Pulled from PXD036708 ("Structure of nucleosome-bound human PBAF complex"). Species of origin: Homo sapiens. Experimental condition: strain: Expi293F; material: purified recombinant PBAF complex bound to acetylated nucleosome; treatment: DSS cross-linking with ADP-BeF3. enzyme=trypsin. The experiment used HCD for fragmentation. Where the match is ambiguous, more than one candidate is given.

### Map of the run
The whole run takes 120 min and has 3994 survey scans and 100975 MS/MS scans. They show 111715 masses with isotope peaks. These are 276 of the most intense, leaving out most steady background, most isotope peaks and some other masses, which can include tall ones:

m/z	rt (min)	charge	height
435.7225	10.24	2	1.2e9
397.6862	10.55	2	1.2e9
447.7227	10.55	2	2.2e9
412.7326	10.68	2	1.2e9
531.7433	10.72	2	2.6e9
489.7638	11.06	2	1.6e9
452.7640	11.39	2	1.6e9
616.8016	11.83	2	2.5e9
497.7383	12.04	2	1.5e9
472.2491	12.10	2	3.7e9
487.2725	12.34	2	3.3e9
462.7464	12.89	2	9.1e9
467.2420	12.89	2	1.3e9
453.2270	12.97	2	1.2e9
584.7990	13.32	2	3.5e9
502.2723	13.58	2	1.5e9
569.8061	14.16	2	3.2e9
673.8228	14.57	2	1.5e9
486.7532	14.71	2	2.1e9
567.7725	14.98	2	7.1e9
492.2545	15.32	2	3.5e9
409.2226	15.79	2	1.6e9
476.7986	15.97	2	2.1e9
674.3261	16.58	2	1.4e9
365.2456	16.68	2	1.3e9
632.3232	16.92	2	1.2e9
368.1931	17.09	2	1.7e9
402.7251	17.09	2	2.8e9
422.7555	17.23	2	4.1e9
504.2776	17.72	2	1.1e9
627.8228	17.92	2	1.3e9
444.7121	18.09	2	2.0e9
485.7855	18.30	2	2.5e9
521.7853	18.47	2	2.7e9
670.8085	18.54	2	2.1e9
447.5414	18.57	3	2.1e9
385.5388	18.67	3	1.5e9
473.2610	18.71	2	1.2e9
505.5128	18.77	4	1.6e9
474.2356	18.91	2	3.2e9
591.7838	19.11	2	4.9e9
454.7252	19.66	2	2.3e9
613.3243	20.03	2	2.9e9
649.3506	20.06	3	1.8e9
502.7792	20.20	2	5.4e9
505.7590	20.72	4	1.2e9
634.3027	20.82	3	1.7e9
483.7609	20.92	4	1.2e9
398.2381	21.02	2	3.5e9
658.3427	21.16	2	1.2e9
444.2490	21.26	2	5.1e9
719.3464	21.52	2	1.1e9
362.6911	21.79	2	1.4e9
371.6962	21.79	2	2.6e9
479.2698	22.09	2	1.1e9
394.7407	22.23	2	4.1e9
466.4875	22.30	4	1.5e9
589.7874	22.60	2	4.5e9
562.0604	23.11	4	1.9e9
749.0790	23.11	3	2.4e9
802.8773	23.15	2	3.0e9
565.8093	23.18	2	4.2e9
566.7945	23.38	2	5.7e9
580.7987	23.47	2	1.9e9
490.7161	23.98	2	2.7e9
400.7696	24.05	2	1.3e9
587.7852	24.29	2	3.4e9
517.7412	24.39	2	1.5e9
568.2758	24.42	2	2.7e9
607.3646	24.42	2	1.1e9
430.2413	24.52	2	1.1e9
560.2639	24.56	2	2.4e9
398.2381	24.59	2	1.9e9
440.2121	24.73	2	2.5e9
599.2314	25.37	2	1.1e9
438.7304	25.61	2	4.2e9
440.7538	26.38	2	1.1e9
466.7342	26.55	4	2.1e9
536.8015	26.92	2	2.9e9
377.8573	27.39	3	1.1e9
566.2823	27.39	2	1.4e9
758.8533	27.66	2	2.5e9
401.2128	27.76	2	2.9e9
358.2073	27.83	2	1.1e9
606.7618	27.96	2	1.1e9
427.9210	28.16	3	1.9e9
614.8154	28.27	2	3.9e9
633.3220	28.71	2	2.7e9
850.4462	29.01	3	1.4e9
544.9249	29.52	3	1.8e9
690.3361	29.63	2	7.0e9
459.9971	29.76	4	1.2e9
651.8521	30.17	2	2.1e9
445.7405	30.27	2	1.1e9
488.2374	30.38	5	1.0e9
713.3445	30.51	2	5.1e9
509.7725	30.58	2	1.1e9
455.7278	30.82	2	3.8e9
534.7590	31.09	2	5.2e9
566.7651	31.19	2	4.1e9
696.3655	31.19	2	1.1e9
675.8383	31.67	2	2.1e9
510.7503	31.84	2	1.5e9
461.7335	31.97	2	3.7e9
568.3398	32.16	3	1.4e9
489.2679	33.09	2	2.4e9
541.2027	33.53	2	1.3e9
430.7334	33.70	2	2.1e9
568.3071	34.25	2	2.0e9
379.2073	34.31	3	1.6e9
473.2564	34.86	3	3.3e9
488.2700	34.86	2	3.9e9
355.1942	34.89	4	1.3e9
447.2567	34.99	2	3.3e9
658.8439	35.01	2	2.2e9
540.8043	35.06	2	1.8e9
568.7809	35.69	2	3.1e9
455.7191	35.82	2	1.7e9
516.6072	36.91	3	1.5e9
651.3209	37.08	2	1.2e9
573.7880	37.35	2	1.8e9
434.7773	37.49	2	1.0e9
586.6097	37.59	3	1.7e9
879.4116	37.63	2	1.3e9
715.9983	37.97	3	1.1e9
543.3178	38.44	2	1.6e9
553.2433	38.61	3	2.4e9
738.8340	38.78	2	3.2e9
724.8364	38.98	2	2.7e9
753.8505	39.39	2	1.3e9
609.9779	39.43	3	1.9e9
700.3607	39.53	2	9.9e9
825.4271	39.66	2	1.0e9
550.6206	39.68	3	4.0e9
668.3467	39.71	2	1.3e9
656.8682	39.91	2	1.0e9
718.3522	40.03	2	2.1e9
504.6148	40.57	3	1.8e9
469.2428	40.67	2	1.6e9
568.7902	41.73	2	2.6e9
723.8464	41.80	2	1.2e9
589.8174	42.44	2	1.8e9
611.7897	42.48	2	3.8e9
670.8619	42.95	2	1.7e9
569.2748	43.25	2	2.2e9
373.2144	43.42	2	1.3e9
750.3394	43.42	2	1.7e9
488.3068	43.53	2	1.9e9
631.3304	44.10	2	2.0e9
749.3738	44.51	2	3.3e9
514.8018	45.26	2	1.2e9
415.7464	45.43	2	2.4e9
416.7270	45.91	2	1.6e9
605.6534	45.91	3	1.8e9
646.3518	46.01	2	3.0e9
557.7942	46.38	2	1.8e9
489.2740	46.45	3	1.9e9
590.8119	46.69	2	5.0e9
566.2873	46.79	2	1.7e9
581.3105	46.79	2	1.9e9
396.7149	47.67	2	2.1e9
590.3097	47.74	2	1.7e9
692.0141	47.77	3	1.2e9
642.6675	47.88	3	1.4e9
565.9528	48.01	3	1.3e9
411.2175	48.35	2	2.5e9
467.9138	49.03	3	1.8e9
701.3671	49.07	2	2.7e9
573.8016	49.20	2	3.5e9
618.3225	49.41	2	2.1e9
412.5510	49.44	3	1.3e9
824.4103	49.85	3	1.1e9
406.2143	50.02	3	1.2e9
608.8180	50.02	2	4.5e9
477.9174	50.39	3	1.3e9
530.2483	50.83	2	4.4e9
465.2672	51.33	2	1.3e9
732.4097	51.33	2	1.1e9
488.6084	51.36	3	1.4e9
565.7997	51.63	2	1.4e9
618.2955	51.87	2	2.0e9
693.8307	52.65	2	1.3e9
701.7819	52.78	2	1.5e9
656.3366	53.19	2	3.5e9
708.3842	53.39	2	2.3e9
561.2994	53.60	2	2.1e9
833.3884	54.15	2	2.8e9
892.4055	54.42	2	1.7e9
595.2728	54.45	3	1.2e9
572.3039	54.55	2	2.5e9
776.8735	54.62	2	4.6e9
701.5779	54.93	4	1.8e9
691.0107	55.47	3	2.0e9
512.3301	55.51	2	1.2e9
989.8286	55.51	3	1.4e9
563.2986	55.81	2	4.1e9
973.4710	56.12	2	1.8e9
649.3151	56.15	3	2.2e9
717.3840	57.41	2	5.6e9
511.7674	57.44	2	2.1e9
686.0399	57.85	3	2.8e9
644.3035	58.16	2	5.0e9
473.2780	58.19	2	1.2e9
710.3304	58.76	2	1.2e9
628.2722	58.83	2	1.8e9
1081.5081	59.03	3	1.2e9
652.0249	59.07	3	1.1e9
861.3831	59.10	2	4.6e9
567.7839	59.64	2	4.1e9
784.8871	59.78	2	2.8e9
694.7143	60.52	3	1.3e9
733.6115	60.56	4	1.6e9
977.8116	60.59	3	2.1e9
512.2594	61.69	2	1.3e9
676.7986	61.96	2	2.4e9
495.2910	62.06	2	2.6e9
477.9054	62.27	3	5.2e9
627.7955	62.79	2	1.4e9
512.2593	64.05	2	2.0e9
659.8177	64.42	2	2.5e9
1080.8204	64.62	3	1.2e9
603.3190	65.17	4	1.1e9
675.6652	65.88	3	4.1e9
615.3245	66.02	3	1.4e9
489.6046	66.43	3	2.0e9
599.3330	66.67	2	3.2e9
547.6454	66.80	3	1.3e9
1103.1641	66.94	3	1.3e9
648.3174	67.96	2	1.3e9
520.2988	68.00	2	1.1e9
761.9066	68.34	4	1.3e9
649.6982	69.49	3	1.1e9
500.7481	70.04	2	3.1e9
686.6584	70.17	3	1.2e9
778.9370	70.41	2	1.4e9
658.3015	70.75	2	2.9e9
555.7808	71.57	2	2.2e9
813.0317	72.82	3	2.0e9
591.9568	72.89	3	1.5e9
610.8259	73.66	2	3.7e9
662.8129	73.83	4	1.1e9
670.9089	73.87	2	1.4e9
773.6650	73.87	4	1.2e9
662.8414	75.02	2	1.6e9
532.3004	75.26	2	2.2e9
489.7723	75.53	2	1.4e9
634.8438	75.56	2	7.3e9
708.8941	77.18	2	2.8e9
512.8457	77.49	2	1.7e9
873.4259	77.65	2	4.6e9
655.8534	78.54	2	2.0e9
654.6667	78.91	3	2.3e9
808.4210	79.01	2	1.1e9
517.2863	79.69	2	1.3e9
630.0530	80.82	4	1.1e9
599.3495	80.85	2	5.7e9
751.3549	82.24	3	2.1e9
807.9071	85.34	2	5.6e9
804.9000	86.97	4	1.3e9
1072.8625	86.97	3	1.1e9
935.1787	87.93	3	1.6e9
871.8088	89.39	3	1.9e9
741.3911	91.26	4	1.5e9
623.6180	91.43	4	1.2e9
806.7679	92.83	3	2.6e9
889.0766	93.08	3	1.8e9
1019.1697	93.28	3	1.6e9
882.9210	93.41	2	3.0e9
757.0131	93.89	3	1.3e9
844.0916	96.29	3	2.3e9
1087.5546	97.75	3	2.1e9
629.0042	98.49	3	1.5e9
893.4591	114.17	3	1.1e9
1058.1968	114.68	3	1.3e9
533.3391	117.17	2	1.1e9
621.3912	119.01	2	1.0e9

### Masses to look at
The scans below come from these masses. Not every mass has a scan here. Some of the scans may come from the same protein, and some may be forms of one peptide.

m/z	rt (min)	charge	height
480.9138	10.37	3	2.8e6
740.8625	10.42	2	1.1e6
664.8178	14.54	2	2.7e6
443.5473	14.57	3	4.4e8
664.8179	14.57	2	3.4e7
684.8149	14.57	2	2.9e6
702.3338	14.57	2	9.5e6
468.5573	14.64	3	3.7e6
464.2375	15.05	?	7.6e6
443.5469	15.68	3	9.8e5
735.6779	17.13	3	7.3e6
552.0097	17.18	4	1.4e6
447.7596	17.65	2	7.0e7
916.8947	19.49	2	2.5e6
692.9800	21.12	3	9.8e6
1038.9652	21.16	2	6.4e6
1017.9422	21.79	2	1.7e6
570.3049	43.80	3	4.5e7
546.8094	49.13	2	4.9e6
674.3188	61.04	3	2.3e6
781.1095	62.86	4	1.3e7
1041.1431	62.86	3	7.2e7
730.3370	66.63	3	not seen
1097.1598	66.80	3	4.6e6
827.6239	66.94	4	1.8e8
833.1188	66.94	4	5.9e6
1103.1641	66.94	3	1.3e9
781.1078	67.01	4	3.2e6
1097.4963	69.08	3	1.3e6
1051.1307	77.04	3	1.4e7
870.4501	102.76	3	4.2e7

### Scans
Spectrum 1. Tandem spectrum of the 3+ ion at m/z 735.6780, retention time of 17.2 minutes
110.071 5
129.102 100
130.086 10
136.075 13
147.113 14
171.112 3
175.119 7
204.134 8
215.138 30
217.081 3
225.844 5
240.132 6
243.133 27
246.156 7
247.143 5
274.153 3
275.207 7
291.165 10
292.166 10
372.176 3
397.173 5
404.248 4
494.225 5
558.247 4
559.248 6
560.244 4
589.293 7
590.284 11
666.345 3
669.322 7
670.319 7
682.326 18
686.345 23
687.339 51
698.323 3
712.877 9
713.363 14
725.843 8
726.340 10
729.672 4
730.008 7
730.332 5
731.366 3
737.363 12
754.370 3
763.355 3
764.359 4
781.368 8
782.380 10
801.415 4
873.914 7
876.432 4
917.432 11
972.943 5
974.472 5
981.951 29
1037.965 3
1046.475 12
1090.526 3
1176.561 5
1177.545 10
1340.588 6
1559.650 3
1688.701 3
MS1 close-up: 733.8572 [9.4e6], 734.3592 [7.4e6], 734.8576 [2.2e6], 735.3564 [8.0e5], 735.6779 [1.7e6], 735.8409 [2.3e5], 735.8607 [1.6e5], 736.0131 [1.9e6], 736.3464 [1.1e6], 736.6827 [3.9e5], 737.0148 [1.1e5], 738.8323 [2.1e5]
Suggested sequence: IEESGNDEARVEGQATDEKK - 0.90
Explained peaks: 129.102 y1-18; 215.138 a2; 981.951 y18^2; 243.133 b2; 147.113 y1; 1046.475 y19^2; 917.432 y17^2; 130.086 y1-17; 275.207 y2; 873.914 y16^2; 730.008 prec-17^3; 972.943 y18-18^2; 729.672 prec-18^3; 801.415 y7-18; 404.248 y3; 876.432 y8; 372.176 b3; 666.345 y12^2; 1037.965 y19-17^2

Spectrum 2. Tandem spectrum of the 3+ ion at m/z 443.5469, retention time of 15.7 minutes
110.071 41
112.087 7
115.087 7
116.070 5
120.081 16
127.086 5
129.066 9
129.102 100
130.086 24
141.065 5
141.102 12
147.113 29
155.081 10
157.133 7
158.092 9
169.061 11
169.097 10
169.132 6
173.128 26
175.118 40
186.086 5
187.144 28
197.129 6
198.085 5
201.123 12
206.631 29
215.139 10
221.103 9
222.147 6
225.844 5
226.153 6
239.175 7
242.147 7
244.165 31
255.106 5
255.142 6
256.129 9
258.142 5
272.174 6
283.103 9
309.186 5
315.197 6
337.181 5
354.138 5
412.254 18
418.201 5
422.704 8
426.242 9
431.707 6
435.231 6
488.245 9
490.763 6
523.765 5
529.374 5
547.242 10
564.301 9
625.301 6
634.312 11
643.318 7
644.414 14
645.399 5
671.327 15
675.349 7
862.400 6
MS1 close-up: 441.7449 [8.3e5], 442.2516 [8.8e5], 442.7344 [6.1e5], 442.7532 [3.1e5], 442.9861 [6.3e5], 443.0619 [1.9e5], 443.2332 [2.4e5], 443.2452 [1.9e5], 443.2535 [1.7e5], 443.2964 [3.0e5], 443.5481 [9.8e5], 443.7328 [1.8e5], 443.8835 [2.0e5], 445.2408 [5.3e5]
Suggested sequence: [-18.0106]-EGGGAIEEEAKEK - 0.35
Explained peaks: 129.102 y1-18; 147.113 y1; 130.086 y1-17; 169.061 b2; 283.103 b4; 488.245 y8^2; 422.704 y7-18^2; 431.707 y7^2; 862.400 y7; 141.065 a2; 198.085 a3; 523.765 y9^2; 258.142 y2-18; 255.106 a4; 354.138 b5

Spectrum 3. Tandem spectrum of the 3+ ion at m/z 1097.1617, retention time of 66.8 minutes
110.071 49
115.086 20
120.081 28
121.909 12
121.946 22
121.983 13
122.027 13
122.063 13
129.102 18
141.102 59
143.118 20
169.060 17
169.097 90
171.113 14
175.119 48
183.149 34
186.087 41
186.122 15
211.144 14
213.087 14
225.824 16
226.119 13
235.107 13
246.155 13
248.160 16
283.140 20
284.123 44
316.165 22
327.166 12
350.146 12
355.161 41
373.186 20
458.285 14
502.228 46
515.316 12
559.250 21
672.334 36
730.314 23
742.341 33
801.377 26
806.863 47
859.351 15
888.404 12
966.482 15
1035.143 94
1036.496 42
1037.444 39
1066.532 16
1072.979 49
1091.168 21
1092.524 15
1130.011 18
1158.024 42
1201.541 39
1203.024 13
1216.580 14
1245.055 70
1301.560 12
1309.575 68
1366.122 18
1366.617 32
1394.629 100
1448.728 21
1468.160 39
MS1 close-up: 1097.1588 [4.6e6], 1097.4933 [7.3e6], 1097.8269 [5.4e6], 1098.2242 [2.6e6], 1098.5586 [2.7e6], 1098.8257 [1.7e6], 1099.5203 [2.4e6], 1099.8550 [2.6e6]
Suggested sequence: ADPAFGLESSGIAGTTSDEPERIEESGND[-18.0106]EAR - 0.35; alternatively ADPAFGLESSGIAGTTSDEPERIEES[-18.0106]GNDEAR - 0.30; alternatively ADPAFGLESSGIAGTTSDEPERIEESGNDE[-18.0106]AR - 0.20
Explained peaks, taking the likeliest candidate: 1394.629 y27^2; 1035.143 y30^3; 169.097 int. PA; 1245.055 y24^2; 1309.575 y25^2; 141.102 int. PA-28; 1072.979 y20^2; 175.119 y1; 806.863 y14^2; 502.228 b5; 284.123 b3; 1158.024 y22^2; 355.161 b4; 1468.160 y28^2; 1037.444 y19^2; 1201.541 y23^2; 672.334 b7; 742.341 y13^2; 1366.617 y26^2+i; 120.081 F immonium; 801.377 b8; 730.314 y7; 316.165 int. PAF; 559.250 b6; 373.186 int. PAFG; 143.118 int. GL-28; 1366.122 y26^2; 169.060 b2-18; 859.351 y8; 213.087 int. DP; 171.113 int. GL; 1216.580 b13; 246.155 y2; 327.166 a4; 888.404 b9

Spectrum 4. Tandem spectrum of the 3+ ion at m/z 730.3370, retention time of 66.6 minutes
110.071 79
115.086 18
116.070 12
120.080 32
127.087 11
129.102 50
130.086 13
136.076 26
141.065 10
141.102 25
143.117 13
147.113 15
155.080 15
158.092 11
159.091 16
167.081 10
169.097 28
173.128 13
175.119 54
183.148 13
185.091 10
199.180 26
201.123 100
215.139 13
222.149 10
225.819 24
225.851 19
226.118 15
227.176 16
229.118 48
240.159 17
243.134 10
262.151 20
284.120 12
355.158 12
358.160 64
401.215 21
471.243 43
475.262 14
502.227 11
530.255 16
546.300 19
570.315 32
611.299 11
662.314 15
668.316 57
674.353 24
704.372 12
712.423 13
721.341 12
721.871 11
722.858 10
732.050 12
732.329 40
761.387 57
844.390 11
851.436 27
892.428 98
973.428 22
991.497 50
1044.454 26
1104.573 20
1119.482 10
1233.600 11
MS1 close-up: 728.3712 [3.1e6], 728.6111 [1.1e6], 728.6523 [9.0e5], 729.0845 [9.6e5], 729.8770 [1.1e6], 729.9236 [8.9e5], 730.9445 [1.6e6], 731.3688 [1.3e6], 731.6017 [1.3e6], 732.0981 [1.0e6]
Suggested sequence: ADPAFGLESSGIAGTTSD[-18.0106]EPER - 0.10; alternatively ADPAFGLESSGIAGT[-18.0106]TSDEPER - 0.10; alternatively ADPAFGLESSGIAGTT[-18.0106]SDEPER - 0.10; alternatively ADPAFGLESSGIAGTTS[-18.0106]DEPER - 0.10
Explained peaks, taking the likeliest candidate: 668.316 y20^3; 175.119 y1; 120.080 F immonium; 1044.454 y10; 973.428 y9; 401.215 y3; 530.255 y4; 355.158 b4; 284.120 b3; 158.092 y1-17; 844.390 y17^2; 502.227 b5

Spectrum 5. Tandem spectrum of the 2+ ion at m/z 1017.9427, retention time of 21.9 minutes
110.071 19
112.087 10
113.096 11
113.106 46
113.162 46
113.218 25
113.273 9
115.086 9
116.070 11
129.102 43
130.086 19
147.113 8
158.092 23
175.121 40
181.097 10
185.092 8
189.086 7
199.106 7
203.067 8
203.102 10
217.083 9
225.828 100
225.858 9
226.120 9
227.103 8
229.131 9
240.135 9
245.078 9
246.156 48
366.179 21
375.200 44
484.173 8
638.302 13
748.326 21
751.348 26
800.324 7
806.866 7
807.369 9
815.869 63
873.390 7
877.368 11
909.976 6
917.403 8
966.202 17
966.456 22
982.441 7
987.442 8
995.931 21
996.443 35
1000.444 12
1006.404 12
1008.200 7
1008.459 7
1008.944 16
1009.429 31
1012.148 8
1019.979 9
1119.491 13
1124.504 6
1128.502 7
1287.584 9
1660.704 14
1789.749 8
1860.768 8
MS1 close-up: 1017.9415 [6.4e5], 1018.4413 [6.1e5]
Suggested sequence: TTSDEPERIEESGNDEAR - 0.99
Explained peaks: 815.869 y14^2; 246.156 y2; 375.200 y3; 175.121 y1; 1009.429 prec-17^2; 751.348 y13^2; 158.092 y1-17; 748.326 y7; 1008.944 prec-18^2; 1660.704 b15; 1119.491 y10; 638.302 y11^2; 1006.404 y9; 877.368 y8; 112.087 R-17 immonium; 203.102 b2; 245.078 int. DE; 1287.584 b11; 807.369 y14-17^2; 217.083 int. ES; 229.131 y2-17; 1860.768 b17; 185.092 b2-18; 203.067 int. SD; 1789.749 b16; 227.103 int. EP; 199.106 int. EP-28; 806.866 y14-18^2; 189.086 int. TS; 873.390 y15^2

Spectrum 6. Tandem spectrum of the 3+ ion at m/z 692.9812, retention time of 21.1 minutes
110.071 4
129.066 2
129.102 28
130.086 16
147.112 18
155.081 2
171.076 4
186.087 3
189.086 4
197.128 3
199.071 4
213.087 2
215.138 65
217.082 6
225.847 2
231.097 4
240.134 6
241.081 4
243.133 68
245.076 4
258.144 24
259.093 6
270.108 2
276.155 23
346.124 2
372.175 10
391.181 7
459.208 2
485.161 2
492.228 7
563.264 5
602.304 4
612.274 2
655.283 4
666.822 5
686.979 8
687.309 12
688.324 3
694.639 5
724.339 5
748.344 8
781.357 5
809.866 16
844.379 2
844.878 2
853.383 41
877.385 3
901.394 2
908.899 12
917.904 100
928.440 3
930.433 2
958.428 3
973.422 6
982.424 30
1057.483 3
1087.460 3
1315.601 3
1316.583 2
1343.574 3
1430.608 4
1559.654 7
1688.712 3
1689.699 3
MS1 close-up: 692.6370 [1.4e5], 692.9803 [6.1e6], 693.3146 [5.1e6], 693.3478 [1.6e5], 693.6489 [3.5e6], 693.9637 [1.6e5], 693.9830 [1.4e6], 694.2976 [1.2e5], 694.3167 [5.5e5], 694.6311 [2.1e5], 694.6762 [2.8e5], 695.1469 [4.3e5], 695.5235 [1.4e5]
Against scan 1, the neutral mass is about 128.09 Da lighter. The peaks in common include that scan's b2, b3 and y1. Shifted by that mass, divided by the ion's charge: that scan's y3 to 276.155 (y2 here), y8 to 748.344 (y7 here), y12^2 to 602.304 (y11^2 here), y16^2 to 809.866 (y15^2 here), y17^2 to 853.383 (y16^2 here).
Suggested sequence: IEESGNDEARVEGQATDEK - 0.99
Explained peaks: 917.904 y17^2; 243.133 b2; 215.138 a2; 853.383 y16^2; 982.424 y18^2; 129.102 y1-18; 258.144 y2-18; 276.155 y2; 147.112 y1; 130.086 y1-17; 809.866 y15^2; 908.899 y17-18^2; 687.309 prec-17^3; 372.175 b3; 686.979 prec-18^3; 748.344 y7; 391.181 y3; 492.228 y4; 217.082 int. ES; 973.422 y18-18^2; 259.093 int. EE; 666.822 y12^2; 563.264 y5; 724.339 y13^2; 781.357 y14^2; 245.076 int. DE; 231.097 int. EE-28; 199.071 int. ES-18; 602.304 y11^2; 241.081 int. EE-18; 189.086 int. ES-28; 655.283 y18^3; 877.385 y8; 186.087 int. GQ; 1315.601 y12-17; 844.878 y16-17^2; 346.124 int. EES; 612.274 y17^3; 844.379 y16-18^2; 459.208 b4; 901.394 b17^2

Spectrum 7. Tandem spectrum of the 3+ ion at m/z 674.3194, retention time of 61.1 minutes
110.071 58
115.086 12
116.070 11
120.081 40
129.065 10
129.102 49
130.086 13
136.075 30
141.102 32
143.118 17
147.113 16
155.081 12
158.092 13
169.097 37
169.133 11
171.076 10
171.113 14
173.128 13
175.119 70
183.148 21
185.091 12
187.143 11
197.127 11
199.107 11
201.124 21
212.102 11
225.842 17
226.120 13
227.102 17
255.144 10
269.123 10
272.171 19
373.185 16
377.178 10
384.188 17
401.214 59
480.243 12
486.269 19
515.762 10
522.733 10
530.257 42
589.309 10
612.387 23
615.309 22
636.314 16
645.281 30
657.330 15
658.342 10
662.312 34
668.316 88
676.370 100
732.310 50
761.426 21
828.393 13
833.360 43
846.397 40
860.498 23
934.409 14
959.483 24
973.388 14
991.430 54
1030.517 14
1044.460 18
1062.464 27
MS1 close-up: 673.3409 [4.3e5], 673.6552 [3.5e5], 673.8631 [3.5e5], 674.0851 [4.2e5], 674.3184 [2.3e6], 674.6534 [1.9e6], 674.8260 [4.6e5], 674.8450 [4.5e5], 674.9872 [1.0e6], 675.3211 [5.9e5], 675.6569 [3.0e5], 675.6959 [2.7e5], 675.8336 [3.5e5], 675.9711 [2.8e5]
Suggested sequence: PAFGLESSGIAGTTSDEPER - 0.99
Explained peaks: 668.316 prec-18^3; 175.119 y1; 401.214 y3; 991.430 y9; 732.310 y6; 833.360 y7; 530.257 y4; 846.397 b9; 120.081 F immonium; 169.097 b2; 141.102 a2; 645.281 y5; 1062.464 y10; 959.483 b10; 615.309 b6; 486.269 b5; 1044.460 y10-18; 143.118 int. GL-28; 384.188 y3-17; 227.102 int. EP; 373.185 b4; 171.113 int. GL; 934.409 y8; 1030.517 b11; 828.393 b9-18; 158.092 y1-17; 199.107 int. EP-28; 129.065 int. AG; 522.733 y10-18^2

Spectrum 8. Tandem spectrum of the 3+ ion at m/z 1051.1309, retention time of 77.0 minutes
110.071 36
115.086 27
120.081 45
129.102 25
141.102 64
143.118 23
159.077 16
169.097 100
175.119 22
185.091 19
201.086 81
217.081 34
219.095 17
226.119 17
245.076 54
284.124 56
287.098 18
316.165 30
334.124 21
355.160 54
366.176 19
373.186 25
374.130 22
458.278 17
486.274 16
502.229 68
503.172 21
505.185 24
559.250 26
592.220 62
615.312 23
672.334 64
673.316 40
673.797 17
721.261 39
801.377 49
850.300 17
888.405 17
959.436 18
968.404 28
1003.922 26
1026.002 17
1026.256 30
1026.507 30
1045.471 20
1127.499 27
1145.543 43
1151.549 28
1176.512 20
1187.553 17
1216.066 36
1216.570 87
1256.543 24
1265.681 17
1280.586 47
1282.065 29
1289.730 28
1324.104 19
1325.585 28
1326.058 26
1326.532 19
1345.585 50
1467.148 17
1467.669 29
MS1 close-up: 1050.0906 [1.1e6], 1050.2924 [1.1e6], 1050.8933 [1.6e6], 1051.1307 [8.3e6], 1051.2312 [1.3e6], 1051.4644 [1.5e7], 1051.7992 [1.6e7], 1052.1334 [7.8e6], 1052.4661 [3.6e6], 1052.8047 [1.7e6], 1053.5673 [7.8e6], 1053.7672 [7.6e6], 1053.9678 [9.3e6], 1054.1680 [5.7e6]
Suggested sequence: ADPAFGLESSGIAGTTSDEPERIEESGNDEA - 0.98
Explained peaks: 169.097 int. PA; 1216.570 b24^2+i; 201.086 y2-18; 502.229 b5; 672.334 b7; 141.102 int. PA-28; 592.220 y6; 284.124 b3; 355.160 b4; 245.076 int. DE; 1345.585 y12; 801.377 b8; 1280.586 b25^2; 120.081 F immonium; 1145.543 b12; 721.261 y7; 1216.066 b24^2; 217.081 int. ES; 316.165 int. PAF; 1325.585 y26^2; 1151.549 b23^2; 968.404 y18^2; 559.250 b6; 1003.922 y19^2; 373.186 int. PAFG; 505.185 y5; 615.312 int. PAFGLE; 374.130 int. SGND; 334.124 y3; 1324.104 b26^2; 287.098 int. GND; 850.300 y8; 219.095 y2; 888.405 b9; 1467.148 b29^2; 159.077 a2

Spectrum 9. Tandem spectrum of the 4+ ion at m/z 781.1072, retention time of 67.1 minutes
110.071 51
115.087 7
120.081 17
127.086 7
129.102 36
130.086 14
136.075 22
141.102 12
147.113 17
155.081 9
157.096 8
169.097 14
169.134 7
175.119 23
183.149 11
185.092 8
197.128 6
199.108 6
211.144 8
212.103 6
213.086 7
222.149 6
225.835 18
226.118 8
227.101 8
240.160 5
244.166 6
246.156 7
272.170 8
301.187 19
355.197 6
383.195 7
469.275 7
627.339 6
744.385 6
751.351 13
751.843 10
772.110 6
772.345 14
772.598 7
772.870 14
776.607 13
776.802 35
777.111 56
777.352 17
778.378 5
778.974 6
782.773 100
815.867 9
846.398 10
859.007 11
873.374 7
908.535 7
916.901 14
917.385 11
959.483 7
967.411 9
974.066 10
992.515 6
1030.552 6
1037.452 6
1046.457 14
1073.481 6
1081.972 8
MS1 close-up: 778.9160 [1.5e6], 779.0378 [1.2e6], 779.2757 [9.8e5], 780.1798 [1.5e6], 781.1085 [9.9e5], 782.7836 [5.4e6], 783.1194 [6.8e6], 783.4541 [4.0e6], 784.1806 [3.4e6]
Relative to scan 5, the neutral mass is about 1086.53 Da heavier. Recurring here: scan 5's y1, y2, y13^2, y14^2 and y15^2.
Suggested sequence: PAFGLESSGIAGTTSDEPERIEESGNDEAR - 0.90
Explained peaks: 175.119 y1; 120.081 F immonium; 1046.457 y19^2; 916.901 y16^2; 169.097 b2; 776.607 prec-18^4; 751.351 y13^2; 141.102 a2; 846.398 b9; 815.867 y14^2; 1081.972 y20^2; 246.156 y2; 873.374 y15^2; 959.483 b10; 1037.452 y19-18^2

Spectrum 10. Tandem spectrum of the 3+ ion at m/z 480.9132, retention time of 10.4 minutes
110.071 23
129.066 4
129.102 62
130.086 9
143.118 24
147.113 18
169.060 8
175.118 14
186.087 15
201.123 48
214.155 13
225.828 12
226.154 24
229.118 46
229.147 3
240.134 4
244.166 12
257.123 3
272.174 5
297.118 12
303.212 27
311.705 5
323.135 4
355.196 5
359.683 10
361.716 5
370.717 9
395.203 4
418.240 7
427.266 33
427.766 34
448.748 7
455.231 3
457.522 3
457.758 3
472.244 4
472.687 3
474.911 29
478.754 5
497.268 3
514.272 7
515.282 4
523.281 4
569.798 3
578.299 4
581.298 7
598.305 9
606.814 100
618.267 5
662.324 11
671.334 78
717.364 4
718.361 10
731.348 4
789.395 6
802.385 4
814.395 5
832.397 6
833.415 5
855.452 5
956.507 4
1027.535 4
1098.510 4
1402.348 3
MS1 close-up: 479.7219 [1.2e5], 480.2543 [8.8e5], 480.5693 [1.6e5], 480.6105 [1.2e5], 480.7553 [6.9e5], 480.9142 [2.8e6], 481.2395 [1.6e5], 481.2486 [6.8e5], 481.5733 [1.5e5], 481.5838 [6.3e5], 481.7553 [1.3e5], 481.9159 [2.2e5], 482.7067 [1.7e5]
Suggested sequence: VEGQATDEKKE[-18.0106]PK - 0.60; alternatively VEGQATDE[-18.0106]KKEPK - 0.25
Explained peaks, taking the likeliest candidate: 606.814 y11^2; 671.334 y12^2; 129.102 y1-18; 201.123 a2; 229.118 b2; 474.911 prec-18^3; 226.154 y2-18; 147.113 y1; 186.087 int. GQ; 244.166 y2; 662.324 y12-18^2; 130.086 y1-17; 370.717 y6^2; 598.305 y11-17^2; 514.272 y9^2; 361.716 y6-18^2; 478.754 y8^2; 355.196 y3; 855.452 y7; 956.507 y8; 240.134 int. KE[-18.0106]; 1027.535 y9; 578.299 y10^2; 497.268 int. EKKE[-18.0106]; 257.123 int. GQA

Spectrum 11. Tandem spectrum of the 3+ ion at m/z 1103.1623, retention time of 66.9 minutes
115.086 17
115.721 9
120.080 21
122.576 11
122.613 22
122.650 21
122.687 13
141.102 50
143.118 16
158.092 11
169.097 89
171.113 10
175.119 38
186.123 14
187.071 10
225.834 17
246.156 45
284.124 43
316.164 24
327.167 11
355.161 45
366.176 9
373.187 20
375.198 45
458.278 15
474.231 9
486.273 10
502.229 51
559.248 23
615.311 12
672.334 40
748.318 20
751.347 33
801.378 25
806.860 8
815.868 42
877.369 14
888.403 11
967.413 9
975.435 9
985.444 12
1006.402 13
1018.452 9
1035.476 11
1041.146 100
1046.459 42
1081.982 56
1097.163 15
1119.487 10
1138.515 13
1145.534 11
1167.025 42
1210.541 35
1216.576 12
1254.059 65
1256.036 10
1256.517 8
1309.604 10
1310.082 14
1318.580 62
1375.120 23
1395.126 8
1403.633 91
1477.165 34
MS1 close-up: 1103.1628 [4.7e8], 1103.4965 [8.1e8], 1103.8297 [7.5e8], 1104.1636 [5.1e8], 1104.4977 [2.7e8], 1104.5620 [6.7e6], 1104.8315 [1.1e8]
Relative to scan 8, the neutral mass is about 156.09 Da heavier. The peaks in common include scan 8's b3, b4, b5, b6, b7, b8 and b9. Shifted by that mass, divided by the ion's charge: that scan's y2 to 375.198 (y3 here), y6 to 748.318 (y7 here), y7 to 877.369 (y8 here), y8 to 1006.402 (y9 here), y18^2 to 1046.459 (y19^2 here).
Suggested sequence: ADPAFGLESSGIAGTTSDEPERIEESGNDEAR - 0.99
Explained peaks: 1041.146 y30^3; 1403.633 y27^2; 169.097 int. PA; 1254.059 y24^2; 1318.580 y25^2; 1081.982 y20^2; 502.229 b5; 141.102 int. PA-28; 375.198 y3; 246.156 y2; 355.161 b4; 284.124 b3; 1167.025 y22^2; 1046.459 y19^2; 815.868 y14^2; 672.334 b7; 175.119 y1; 1210.541 y23^2; 1477.165 y28^2; 751.347 y13^2; 801.378 b8; 316.164 int. PAF; 559.248 b6; 1375.120 y26^2; 120.080 F immonium; 373.187 int. PAFG; 748.318 y7; 143.118 int. GL-28; 1097.163 prec-18^3; 877.369 y8; 1138.515 y21^2; 1006.402 y9; 615.311 int. PAFGLE; 1216.576 b13; 158.092 y1-17; 327.167 a4; 888.403 b9; 1119.487 y10; 486.273 int. PAFGL; 187.071 b2; 171.113 int. GL; 975.435 b10; 474.231 a5; 967.413 y17^2; 806.860 y14-18^2; 1395.126 y27-17^2

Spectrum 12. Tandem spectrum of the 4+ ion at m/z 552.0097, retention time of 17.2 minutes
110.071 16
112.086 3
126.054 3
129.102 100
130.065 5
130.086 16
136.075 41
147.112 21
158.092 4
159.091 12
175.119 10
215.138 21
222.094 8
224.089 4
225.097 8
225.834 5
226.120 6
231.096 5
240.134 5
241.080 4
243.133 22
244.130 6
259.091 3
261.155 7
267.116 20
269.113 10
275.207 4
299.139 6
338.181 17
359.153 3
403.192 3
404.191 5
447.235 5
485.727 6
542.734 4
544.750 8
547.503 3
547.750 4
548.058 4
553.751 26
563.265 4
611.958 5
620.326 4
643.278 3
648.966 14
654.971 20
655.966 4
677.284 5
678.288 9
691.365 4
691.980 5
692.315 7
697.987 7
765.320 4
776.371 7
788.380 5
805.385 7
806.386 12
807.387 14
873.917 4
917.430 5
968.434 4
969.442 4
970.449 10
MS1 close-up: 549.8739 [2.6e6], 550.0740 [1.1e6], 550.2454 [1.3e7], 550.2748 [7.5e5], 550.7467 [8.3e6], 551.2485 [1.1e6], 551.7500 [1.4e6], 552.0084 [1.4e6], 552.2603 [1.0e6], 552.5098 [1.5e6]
Same neutral mass as scan 1, in a different charge state and at about the same time. Recurring here: scan 1's b2, y1, y2, y16^2 and y17^2.
Suggested sequence: IEESGNDEARVEGQATDEKK - 0.90
Explained peaks: 129.102 y1-18; 243.133 b2; 215.138 a2; 147.112 y1; 654.971 y18^3; 130.086 y1-17; 697.987 y19^3; 788.380 y14^2; 917.430 y17^2; 611.958 y17^3; 547.750 prec-17^4; 275.207 y2; 620.326 y5; 691.365 y6; 873.917 y16^2; 542.734 b10-17^2; 547.503 prec-18^4; 112.086 R-17 immonium

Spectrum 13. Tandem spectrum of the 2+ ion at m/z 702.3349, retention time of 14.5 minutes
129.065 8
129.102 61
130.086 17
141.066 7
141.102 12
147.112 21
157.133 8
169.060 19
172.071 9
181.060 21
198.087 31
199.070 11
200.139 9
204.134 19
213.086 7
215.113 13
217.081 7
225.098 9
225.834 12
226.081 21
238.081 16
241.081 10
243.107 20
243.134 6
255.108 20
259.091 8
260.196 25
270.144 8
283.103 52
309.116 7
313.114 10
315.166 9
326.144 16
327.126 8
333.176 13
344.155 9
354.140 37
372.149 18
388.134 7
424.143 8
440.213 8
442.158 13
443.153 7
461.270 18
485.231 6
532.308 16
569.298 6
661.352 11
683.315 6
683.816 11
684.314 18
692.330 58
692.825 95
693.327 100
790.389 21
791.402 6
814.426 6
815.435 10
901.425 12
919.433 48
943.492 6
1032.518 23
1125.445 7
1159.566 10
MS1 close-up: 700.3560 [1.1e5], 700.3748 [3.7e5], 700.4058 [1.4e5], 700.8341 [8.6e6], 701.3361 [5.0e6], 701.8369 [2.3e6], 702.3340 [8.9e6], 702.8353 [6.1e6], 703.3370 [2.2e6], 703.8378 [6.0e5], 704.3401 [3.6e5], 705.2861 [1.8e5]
Suggested sequence: EGGGAIEEEAKE[+57.0215]K - 0.75
Explained peaks: 693.327 prec-18^2; 129.102 y1-18; 283.103 b4-18; 919.433 y7; 354.140 b5-18; 1032.518 y8; 226.081 b3-18; 790.389 y6; 147.112 y1; 243.107 int. GGGA; 169.060 b2-18; 461.270 y3; 372.149 b5; 130.086 y1-17; 532.308 y4; 333.176 y2; 901.425 y7-18; 661.352 y5; 241.081 int. EE-18; 315.166 y2-18; 172.071 int. GGG; 200.139 int. AK; 344.155 a5; 259.091 int. EE; 129.065 int. GA; 388.134 int. EEE; 243.134 int. IE; 485.231 b6

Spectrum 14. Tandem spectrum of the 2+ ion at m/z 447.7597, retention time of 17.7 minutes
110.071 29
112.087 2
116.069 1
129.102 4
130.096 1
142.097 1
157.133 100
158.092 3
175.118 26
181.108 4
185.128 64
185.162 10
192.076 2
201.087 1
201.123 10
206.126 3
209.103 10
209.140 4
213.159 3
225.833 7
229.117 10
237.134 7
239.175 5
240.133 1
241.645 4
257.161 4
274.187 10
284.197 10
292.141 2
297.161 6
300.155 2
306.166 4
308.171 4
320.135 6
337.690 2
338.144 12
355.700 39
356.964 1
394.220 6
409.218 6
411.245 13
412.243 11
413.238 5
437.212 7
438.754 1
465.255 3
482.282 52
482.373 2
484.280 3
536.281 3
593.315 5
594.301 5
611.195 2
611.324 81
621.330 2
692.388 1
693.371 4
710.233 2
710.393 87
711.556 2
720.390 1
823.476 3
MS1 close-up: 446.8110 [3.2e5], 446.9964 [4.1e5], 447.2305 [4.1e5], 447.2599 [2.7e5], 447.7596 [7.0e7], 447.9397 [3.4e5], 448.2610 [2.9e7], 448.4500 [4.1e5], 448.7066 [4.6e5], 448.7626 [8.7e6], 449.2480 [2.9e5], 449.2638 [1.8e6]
Suggested sequence: ALVEAHVR - 0.99
Explained peaks: 157.133 a2; 710.393 y6; 611.324 y5; 185.128 b2; 482.282 y4; 355.700 y6^2; 110.071 H immonium; 175.118 y1; 411.245 y3; 338.144 int. EAH; 412.243 y7^2; 284.197 b3; 209.103 int. AH; 229.117 int. VE; 201.123 int. VE-28; 274.187 y2; 437.212 int. VEAH; 237.134 int. HV; 297.161 y5-18^2; 320.135 int. EAH-18; 394.220 y3-17; 413.238 b4; 593.315 y5-18; 594.301 y5-17; 181.108 int. AH-28; 209.140 int. HV-28; 693.371 y6-17; 241.645 y4^2; 257.161 y2-17; 308.171 int. AHV; 306.166 y5^2; 823.476 y7; 158.092 y1-17; 465.255 y4-17; 213.159 int. LV; 484.280 b5; 300.155 int. VEA; 621.330 b6; 112.087 R-17 immonium; 692.388 y6-18; 201.087 int. EA; 438.754 prec-18^2

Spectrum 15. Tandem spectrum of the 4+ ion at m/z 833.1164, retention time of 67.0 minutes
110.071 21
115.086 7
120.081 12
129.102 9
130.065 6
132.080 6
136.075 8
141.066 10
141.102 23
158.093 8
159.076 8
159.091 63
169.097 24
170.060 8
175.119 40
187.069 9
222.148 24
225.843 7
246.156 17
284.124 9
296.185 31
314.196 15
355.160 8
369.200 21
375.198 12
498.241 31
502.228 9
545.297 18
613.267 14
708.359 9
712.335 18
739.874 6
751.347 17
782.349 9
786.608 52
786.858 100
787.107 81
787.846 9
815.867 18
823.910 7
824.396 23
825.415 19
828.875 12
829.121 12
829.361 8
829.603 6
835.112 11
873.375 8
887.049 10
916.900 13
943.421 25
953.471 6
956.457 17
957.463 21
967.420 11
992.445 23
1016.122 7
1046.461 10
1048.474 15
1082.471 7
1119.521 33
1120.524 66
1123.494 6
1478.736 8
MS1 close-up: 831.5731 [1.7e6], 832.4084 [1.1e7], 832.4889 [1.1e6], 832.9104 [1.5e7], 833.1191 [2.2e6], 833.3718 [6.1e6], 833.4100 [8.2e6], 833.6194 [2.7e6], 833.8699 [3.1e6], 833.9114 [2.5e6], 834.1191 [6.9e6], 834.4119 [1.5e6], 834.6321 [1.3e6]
Suggested sequence: ADPAFGLESSGIAGTTSDEPERIEESGNDEAR plus a sodium ion in place of a proton (+21.982 Da), site not determined - 0.40
Explained peaks: 786.858 y30^4+i; 787.107 y30^4+2i; 786.608 y30^4; 175.119 y1; 943.421 y27^3; 992.445 y28^3; 815.867 y14^2; 751.347 y13^2; 246.156 y2; 1048.474 y30^3; 916.900 y16^2; 120.081 F immonium; 829.121 prec-17^4+i; 828.875 prec-17^4; 375.198 y3; 967.420 y17^2; 1046.461 y19^2; 502.228 b5; 284.124 b3; 187.069 b2; 159.076 a2; 355.160 b4; 158.093 y1-17; 873.375 y15^2; 1016.122 y29^3

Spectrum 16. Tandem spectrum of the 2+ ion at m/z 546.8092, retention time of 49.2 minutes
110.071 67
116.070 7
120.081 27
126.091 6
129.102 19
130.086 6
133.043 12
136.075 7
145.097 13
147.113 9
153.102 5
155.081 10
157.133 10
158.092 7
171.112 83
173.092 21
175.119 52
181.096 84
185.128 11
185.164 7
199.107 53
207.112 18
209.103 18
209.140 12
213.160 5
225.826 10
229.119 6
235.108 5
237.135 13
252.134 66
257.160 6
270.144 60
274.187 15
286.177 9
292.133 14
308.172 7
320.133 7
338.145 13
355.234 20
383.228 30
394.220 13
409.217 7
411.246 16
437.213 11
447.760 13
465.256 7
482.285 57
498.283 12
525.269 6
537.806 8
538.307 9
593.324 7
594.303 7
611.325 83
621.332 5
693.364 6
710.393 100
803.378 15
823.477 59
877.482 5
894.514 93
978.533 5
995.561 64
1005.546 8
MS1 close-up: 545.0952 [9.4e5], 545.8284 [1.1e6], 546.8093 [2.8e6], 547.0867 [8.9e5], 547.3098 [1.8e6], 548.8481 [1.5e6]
Relative to scan 14, the neutral mass is about 198.10 Da heavier. The peaks in common include scan 14's y1, y2, y3, y4, y5, y6 and y7. Shifted by that mass: scan 14's b2 to 383.228 (b4 here).
Suggested sequence: PTALVEAHVR - 0.99
Explained peaks: 710.393 y6; 894.514 y8; 181.096 b2-18; 611.325 y5; 171.112 a2; 110.071 H immonium; 252.134 b3-18; 995.561 y9; 270.144 b3; 823.477 y7; 482.285 y4; 199.107 b2; 175.119 y1; 383.228 b4; 173.092 int. TA; 355.234 a4; 209.103 int. AH; 411.246 y3; 274.187 y2; 394.220 y3-17; 447.760 y8^2; 145.097 int. TA-28; 237.135 int. HV; 338.145 int. EAH; 209.140 int. HV-28; 498.283 y9^2; 437.213 int. VEAH; 185.128 int. AL; 157.133 int. AL-28; 155.081 int. TA-18; 286.177 int. TAL; 538.307 prec-18^2+i; 537.806 prec-18^2; 308.172 int. AHV; 158.092 y1-17; 185.164 int. LV-28; 593.324 b6-18; 594.303 y5-17; 465.256 y4-17; 320.133 int. EAH-18; 693.364 y6-17; 257.160 y2-17; 229.119 int. VE; 877.482 y8-17; 978.533 y9-17; 213.160 int. LV

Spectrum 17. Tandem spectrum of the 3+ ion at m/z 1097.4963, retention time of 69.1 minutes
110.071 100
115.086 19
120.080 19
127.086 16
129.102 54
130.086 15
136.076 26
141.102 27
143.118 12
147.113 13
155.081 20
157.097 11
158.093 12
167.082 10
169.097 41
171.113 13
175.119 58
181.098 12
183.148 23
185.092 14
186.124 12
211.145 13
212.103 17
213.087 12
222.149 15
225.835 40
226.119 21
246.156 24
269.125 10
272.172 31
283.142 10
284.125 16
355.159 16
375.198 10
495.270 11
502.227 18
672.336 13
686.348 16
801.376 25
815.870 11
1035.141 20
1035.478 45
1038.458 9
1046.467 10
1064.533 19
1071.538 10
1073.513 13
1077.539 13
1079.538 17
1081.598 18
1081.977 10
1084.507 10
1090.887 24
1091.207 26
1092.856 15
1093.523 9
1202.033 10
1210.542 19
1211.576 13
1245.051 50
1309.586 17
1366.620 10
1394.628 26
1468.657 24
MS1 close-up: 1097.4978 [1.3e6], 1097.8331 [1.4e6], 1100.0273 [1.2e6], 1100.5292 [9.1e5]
Suggested sequence: no peptide assigned

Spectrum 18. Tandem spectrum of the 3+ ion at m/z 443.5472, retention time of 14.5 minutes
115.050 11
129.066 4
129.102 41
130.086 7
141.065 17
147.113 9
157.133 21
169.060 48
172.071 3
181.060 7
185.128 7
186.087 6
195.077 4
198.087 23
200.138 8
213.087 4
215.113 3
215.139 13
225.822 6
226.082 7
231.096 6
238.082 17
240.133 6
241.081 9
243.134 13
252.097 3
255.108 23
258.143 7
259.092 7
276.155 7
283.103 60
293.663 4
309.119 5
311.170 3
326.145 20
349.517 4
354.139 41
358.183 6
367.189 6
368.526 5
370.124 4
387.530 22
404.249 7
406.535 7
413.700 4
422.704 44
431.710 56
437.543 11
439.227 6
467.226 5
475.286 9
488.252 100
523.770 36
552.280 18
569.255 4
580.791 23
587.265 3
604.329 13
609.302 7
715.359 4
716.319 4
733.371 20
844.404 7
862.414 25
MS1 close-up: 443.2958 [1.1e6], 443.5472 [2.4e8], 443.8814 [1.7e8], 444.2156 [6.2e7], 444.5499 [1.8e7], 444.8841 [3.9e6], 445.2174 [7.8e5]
Suggested sequence: [-18.0106]-EGGGAIEEEAKEK - 0.90
Explained peaks: 488.252 y8^2; 283.103 b4; 431.710 y7^2; 169.060 b2; 422.704 y7-18^2; 354.139 b5; 129.102 y1-18; 523.770 y9^2; 862.414 y7; 580.791 y11^2; 255.108 a4; 198.087 a3; 387.530 y11^3; 157.133 int. AI-28; 733.371 y6; 326.145 a5; 552.280 y10^2; 141.065 a2; 604.329 y5; 215.139 int. IE-28; 243.134 int. IE; 115.050 int. GG; 437.543 prec-18^3; 475.286 y4; 241.081 int. EE-18; 147.113 y1; 200.138 int. AK; 258.143 y2-18; 226.082 b3; 404.249 y3; 130.086 y1-17; 276.155 y2; 406.535 y12^3; 259.092 int. EE; 844.404 y7-18; 185.128 int. AI; 609.302 y12^2; 358.183 y6-18^2; 231.096 int. EE-28; 186.087 int. GGA; 439.227 a6; 367.189 y6^2; 467.226 b6; 368.526 y10^3; 293.663 y5-18^2; 129.066 int. GA; 715.359 y6-18; 172.071 int. GGG

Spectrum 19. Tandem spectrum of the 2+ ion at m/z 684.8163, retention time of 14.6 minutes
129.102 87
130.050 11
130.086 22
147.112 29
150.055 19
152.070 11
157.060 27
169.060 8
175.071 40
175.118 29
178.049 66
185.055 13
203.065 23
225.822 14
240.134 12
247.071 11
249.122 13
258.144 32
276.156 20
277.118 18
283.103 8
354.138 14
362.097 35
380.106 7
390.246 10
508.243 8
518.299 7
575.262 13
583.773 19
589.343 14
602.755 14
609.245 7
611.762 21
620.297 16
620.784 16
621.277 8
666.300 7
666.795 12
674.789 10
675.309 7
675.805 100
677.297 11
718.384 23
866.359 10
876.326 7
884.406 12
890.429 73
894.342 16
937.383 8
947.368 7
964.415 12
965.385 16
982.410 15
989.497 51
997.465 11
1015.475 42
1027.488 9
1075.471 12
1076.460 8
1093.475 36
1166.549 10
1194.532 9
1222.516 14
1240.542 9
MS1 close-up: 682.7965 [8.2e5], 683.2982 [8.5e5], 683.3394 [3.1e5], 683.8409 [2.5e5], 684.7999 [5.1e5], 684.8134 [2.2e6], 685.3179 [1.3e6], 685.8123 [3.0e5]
Suggested sequence: EGGGAIEEEAKEK with a sodium ion in place of a proton (+21.982 Da) (unlocalised) - 0.90
Explained peaks: 675.805 prec-18^2; 129.102 y1-18; 1093.475 b11; 258.144 y2-18; 147.112 y1; 130.086 y1-17; 611.762 b12^2; 276.156 y2; 894.342 b9; 620.297 y12^2; 965.385 b10; 602.755 b12-18^2; 1222.516 b12; 354.138 b5-18; 884.406 y7; 1075.471 b11-18; 997.465 y8; 169.060 b2-18; 283.103 b4-18; 1076.460 b11-17; 937.383 a10; 876.326 b9-18; 947.368 b10-18

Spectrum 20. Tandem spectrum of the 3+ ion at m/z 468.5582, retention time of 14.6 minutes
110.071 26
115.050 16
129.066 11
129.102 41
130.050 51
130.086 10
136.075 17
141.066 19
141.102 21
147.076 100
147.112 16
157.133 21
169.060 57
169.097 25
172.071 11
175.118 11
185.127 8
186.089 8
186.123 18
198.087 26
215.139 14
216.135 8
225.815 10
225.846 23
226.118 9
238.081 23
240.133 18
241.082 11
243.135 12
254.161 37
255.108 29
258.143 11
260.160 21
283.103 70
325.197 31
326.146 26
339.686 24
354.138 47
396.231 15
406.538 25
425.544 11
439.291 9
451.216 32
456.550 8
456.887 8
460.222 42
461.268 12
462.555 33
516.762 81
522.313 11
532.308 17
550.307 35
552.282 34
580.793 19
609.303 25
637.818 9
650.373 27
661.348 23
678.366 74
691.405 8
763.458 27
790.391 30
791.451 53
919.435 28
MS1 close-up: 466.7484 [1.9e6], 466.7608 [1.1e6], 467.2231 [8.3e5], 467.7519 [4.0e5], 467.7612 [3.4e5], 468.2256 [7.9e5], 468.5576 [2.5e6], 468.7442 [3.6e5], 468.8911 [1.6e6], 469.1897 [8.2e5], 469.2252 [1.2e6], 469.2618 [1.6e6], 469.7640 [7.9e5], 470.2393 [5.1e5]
Against scan 19, the neutral mass is about 35.03 Da heavier. Shared peaks include that scan's y1. Shifted by that mass, divided by the ion's charge: scan 19's y7 to 919.435, y12^2 to 637.818.
Suggested sequence: EGGGAIEEEAK[+57.0215]EK - 0.75
Explained peaks: 516.762 y8^2; 283.103 b4-18; 169.060 b2-18; 354.138 b5-18; 460.222 y7^2; 129.102 y1-18; 552.282 y9^2; 462.555 prec-18^3; 451.216 y7-18^2; 790.391 y6; 919.435 y7; 609.303 y11^2; 406.538 y11^3; 661.348 y5; 580.793 y10^2; 532.308 y4; 147.112 y1; 461.268 y3; 258.143 y2-18; 425.544 y12^3; 172.071 int. GGG; 130.086 y1-17; 637.818 y12^2; 186.089 int. GGA

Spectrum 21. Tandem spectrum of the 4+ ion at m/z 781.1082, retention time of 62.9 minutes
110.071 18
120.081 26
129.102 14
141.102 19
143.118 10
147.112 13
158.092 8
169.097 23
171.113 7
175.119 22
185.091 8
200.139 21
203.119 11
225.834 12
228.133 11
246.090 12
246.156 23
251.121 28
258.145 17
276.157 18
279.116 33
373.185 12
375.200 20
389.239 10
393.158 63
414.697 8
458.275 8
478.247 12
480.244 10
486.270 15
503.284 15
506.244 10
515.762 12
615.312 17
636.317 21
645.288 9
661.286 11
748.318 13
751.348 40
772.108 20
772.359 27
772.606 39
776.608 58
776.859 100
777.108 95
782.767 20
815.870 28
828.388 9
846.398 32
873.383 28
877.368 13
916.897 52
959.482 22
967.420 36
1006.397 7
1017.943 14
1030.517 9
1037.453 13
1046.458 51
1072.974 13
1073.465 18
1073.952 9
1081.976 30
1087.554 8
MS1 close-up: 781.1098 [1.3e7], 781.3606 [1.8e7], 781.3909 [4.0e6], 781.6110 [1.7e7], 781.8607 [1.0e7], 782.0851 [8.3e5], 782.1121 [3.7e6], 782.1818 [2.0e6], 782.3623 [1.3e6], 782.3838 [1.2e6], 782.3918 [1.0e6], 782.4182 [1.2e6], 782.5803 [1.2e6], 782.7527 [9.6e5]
Same precursor as scan 9, but 4 min earlier. Recurring here: scan 9's y1, y2, y13^2, y14^2, y15^2, y16^2, y19^2 and y20^2.
Suggested sequence: PAFGLESSGIAGTTSDEPERIEESGNDEAR - 0.99
Explained peaks: 776.859 prec-17^4; 777.108 prec-17^4+i; 776.608 prec-18^4; 916.897 y16^2; 1046.458 y19^2; 751.348 y13^2; 967.420 y17^2; 846.398 b9; 1081.976 y20^2; 873.383 y15^2; 815.870 y14^2; 120.081 F immonium; 169.097 b2; 246.156 y2; 175.119 y1; 959.482 b10; 375.200 y3; 141.102 a2; 1073.465 y20-17^2; 258.145 int. SGI; 615.312 b6; 486.270 b5; 1017.943 y18^2; 1037.453 y19-18^2; 877.368 y8; 748.318 y7; 1072.974 y20-18^2; 373.185 b4; 661.286 y6; 143.118 int. GL-28; 828.388 b9-18; 1030.517 b11; 645.288 y17^3; 458.275 a5; 158.092 y1-17; 1087.554 b12; 1006.397 y9; 171.113 int. GL

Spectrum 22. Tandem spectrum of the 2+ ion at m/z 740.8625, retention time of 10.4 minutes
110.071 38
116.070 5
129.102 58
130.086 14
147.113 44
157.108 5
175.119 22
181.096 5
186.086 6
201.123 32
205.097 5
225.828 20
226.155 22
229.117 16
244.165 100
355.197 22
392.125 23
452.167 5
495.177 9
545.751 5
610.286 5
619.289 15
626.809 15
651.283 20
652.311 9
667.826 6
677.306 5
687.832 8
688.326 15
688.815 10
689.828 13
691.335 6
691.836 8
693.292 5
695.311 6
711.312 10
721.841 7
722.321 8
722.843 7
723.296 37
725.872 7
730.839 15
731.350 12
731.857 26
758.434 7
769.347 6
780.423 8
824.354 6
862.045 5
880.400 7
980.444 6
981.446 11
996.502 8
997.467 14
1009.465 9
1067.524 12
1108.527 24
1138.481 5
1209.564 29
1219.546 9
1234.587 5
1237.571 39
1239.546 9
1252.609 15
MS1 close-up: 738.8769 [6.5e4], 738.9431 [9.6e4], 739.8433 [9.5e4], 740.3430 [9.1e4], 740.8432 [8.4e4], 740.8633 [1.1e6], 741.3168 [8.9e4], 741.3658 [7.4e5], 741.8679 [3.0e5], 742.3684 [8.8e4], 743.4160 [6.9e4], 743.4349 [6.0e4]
Suggested sequence: VEGQATDEKKEPK + a sodium ion in place of a proton (+21.982 Da) (site open) - 0.90
Explained peaks: 244.165 y2; 129.102 y1-18; 147.113 y1; 1237.571 b11; 723.296 b7; 201.123 a2; 731.857 prec-18^2; 1108.527 b10; 226.155 y2-18; 355.197 y3-18; 229.117 b2; 619.289 b11^2; 626.809 y11^2; 1252.609 y11; 130.086 y1-17; 1067.524 y9; 1219.546 b11-18; 691.836 y12^2+i; 996.502 y8; 758.434 y6; 691.335 y12^2; 980.444 b9; 667.826 b12^2; 186.086 int. GQ; 1234.587 y11-18; 545.751 b10-18^2; 610.286 b11-18^2

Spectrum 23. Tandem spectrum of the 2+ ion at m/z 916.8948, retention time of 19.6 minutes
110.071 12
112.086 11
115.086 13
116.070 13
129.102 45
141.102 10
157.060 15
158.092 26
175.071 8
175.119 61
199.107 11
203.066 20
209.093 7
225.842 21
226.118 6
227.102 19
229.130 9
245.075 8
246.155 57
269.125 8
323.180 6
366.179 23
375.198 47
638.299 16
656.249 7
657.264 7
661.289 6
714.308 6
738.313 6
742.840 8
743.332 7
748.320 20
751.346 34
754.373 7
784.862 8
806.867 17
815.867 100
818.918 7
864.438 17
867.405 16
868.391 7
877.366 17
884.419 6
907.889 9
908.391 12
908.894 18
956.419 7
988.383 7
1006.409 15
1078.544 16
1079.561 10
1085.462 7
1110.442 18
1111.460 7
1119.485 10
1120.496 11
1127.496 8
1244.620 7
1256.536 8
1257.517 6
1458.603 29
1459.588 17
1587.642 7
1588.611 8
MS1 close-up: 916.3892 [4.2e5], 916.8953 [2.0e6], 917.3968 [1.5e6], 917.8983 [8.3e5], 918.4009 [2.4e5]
Compared with scan 5, this peptide measures about 202.10 Da lighter. Shared peaks include that scan's y3, y7, y8, y9, y10, y11^2, y13^2 and y14^2. Shifted by that mass: that scan's b15 to 1458.603 (b13 here), b16 to 1587.642 (b14 here).
Suggested sequence: SDEPERIEESGNDEAR - 0.99
Explained peaks: 815.867 y14^2; 175.119 y1; 246.155 y2; 375.198 y3; 751.346 y13^2; 1458.603 b13; 158.092 y1-17; 203.066 b2; 748.320 y7; 227.102 int. EP; 908.894 prec-17^2+i; 877.366 y8; 806.867 y14-18^2; 638.299 y11^2; 1006.409 y9; 908.391 prec-17^2; 112.086 R-17 immonium; 1120.496 y10+i; 199.107 int. EP-28; 1119.485 y10; 229.130 y2-17; 907.889 prec-18^2; 175.071 a2; 245.075 int. DE; 742.840 y13-17^2; 754.373 int. PERIEE; 209.093 int. EP-18; 1587.642 b14; 661.289 y6; 714.308 b6

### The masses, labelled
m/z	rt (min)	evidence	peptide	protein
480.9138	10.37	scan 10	VEGQATDEKKE[-18.0106]PK (site uncertain)	SMARCC2
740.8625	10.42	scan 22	VEGQATDEKKEPK with a sodium ion in place of a proton (+21.982 Da); the site is not settled	SMARCC2
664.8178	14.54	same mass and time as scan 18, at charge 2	[-18.0106]-EGGGAIEEEAKEK	SMARCC2
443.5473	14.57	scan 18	[-18.0106]-EGGGAIEEEAKEK	SMARCC2
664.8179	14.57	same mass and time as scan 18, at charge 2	[-18.0106]-EGGGAIEEEAKEK	SMARCC2
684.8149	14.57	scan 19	EGGGAIEEEAKEK with a sodium ion in place of a proton (+21.982 Da) (unlocalised)	SMARCC2
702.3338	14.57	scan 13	EGGGAIEEEAKE[+57.0215]K (uncertain)	SMARCC2, if the peptide is right
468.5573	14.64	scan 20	EGGGAIEEEAK[+57.0215]EK (uncertain)	SMARCC2, if the peptide is right
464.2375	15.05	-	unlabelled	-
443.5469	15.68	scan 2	[-18.0106]-EGGGAIEEEAKEK (only a guess)	SMARCC2, if the peptide is right
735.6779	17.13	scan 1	IEESGNDEARVEGQATDEKK	SMARCC2
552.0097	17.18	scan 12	IEESGNDEARVEGQATDEKK	SMARCC2
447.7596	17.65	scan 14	ALVEAHVR	SMARCC2
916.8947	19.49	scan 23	SDEPERIEESGNDEAR	SMARCC2
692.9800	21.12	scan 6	IEESGNDEARVEGQATDEK	SMARCC2
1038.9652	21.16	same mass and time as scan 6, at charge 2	IEESGNDEARVEGQATDEK	SMARCC2
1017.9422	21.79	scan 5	TTSDEPERIEESGNDEAR	SMARCC2
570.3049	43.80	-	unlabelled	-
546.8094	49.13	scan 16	PTALVEAHVR	SMARCC2
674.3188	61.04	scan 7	PAFGLESSGIAGTTSDEPER	SMARCC2
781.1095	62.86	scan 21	PAFGLESSGIAGTTSDEPERIEESGNDEAR	SMARCC2
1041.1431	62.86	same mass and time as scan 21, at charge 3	PAFGLESSGIAGTTSDEPERIEESGNDEAR	SMARCC2
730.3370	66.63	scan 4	ADPAFGLESSGIAGTTSD[-18.0106]EPER (only a guess)	SMARCC2, if the peptide is right
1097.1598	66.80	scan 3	ADPAFGLESSGIAGTTSDEPERIEESGND[-18.0106]EAR (site uncertain)	SMARCC2
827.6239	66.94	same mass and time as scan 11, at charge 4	ADPAFGLESSGIAGTTSDEPERIEESGNDEAR	SMARCC2
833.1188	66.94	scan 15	ADPAFGLESSGIAGTTSDEPERIEESGNDEAR and a sodium ion in place of a proton (+21.982 Da), position not fixed by the fragments (only a guess)	SMARCC2, if the peptide is right
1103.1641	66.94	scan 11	ADPAFGLESSGIAGTTSDEPERIEESGNDEAR	SMARCC2
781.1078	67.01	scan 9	PAFGLESSGIAGTTSDEPERIEESGNDEAR	SMARCC2
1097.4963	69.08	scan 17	unlabelled	-
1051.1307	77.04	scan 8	ADPAFGLESSGIAGTTSDEPERIEESGNDEA	SMARCC2
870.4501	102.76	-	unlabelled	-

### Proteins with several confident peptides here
- Scans 1, 3, 5, 6, 7, 8, 9, 10, 11, 12, 14, 16, 18, 19, 21, 22 and 23: 12 peptides of SWI/SNF complex subunit SMARCC2 (SMARCC2, Q8TAQ2). These scans cover residues 708-717, 729-773 and 777-789 of its 1214 residues. Scans 2, 4, 13, 15 and 20 may belong here too.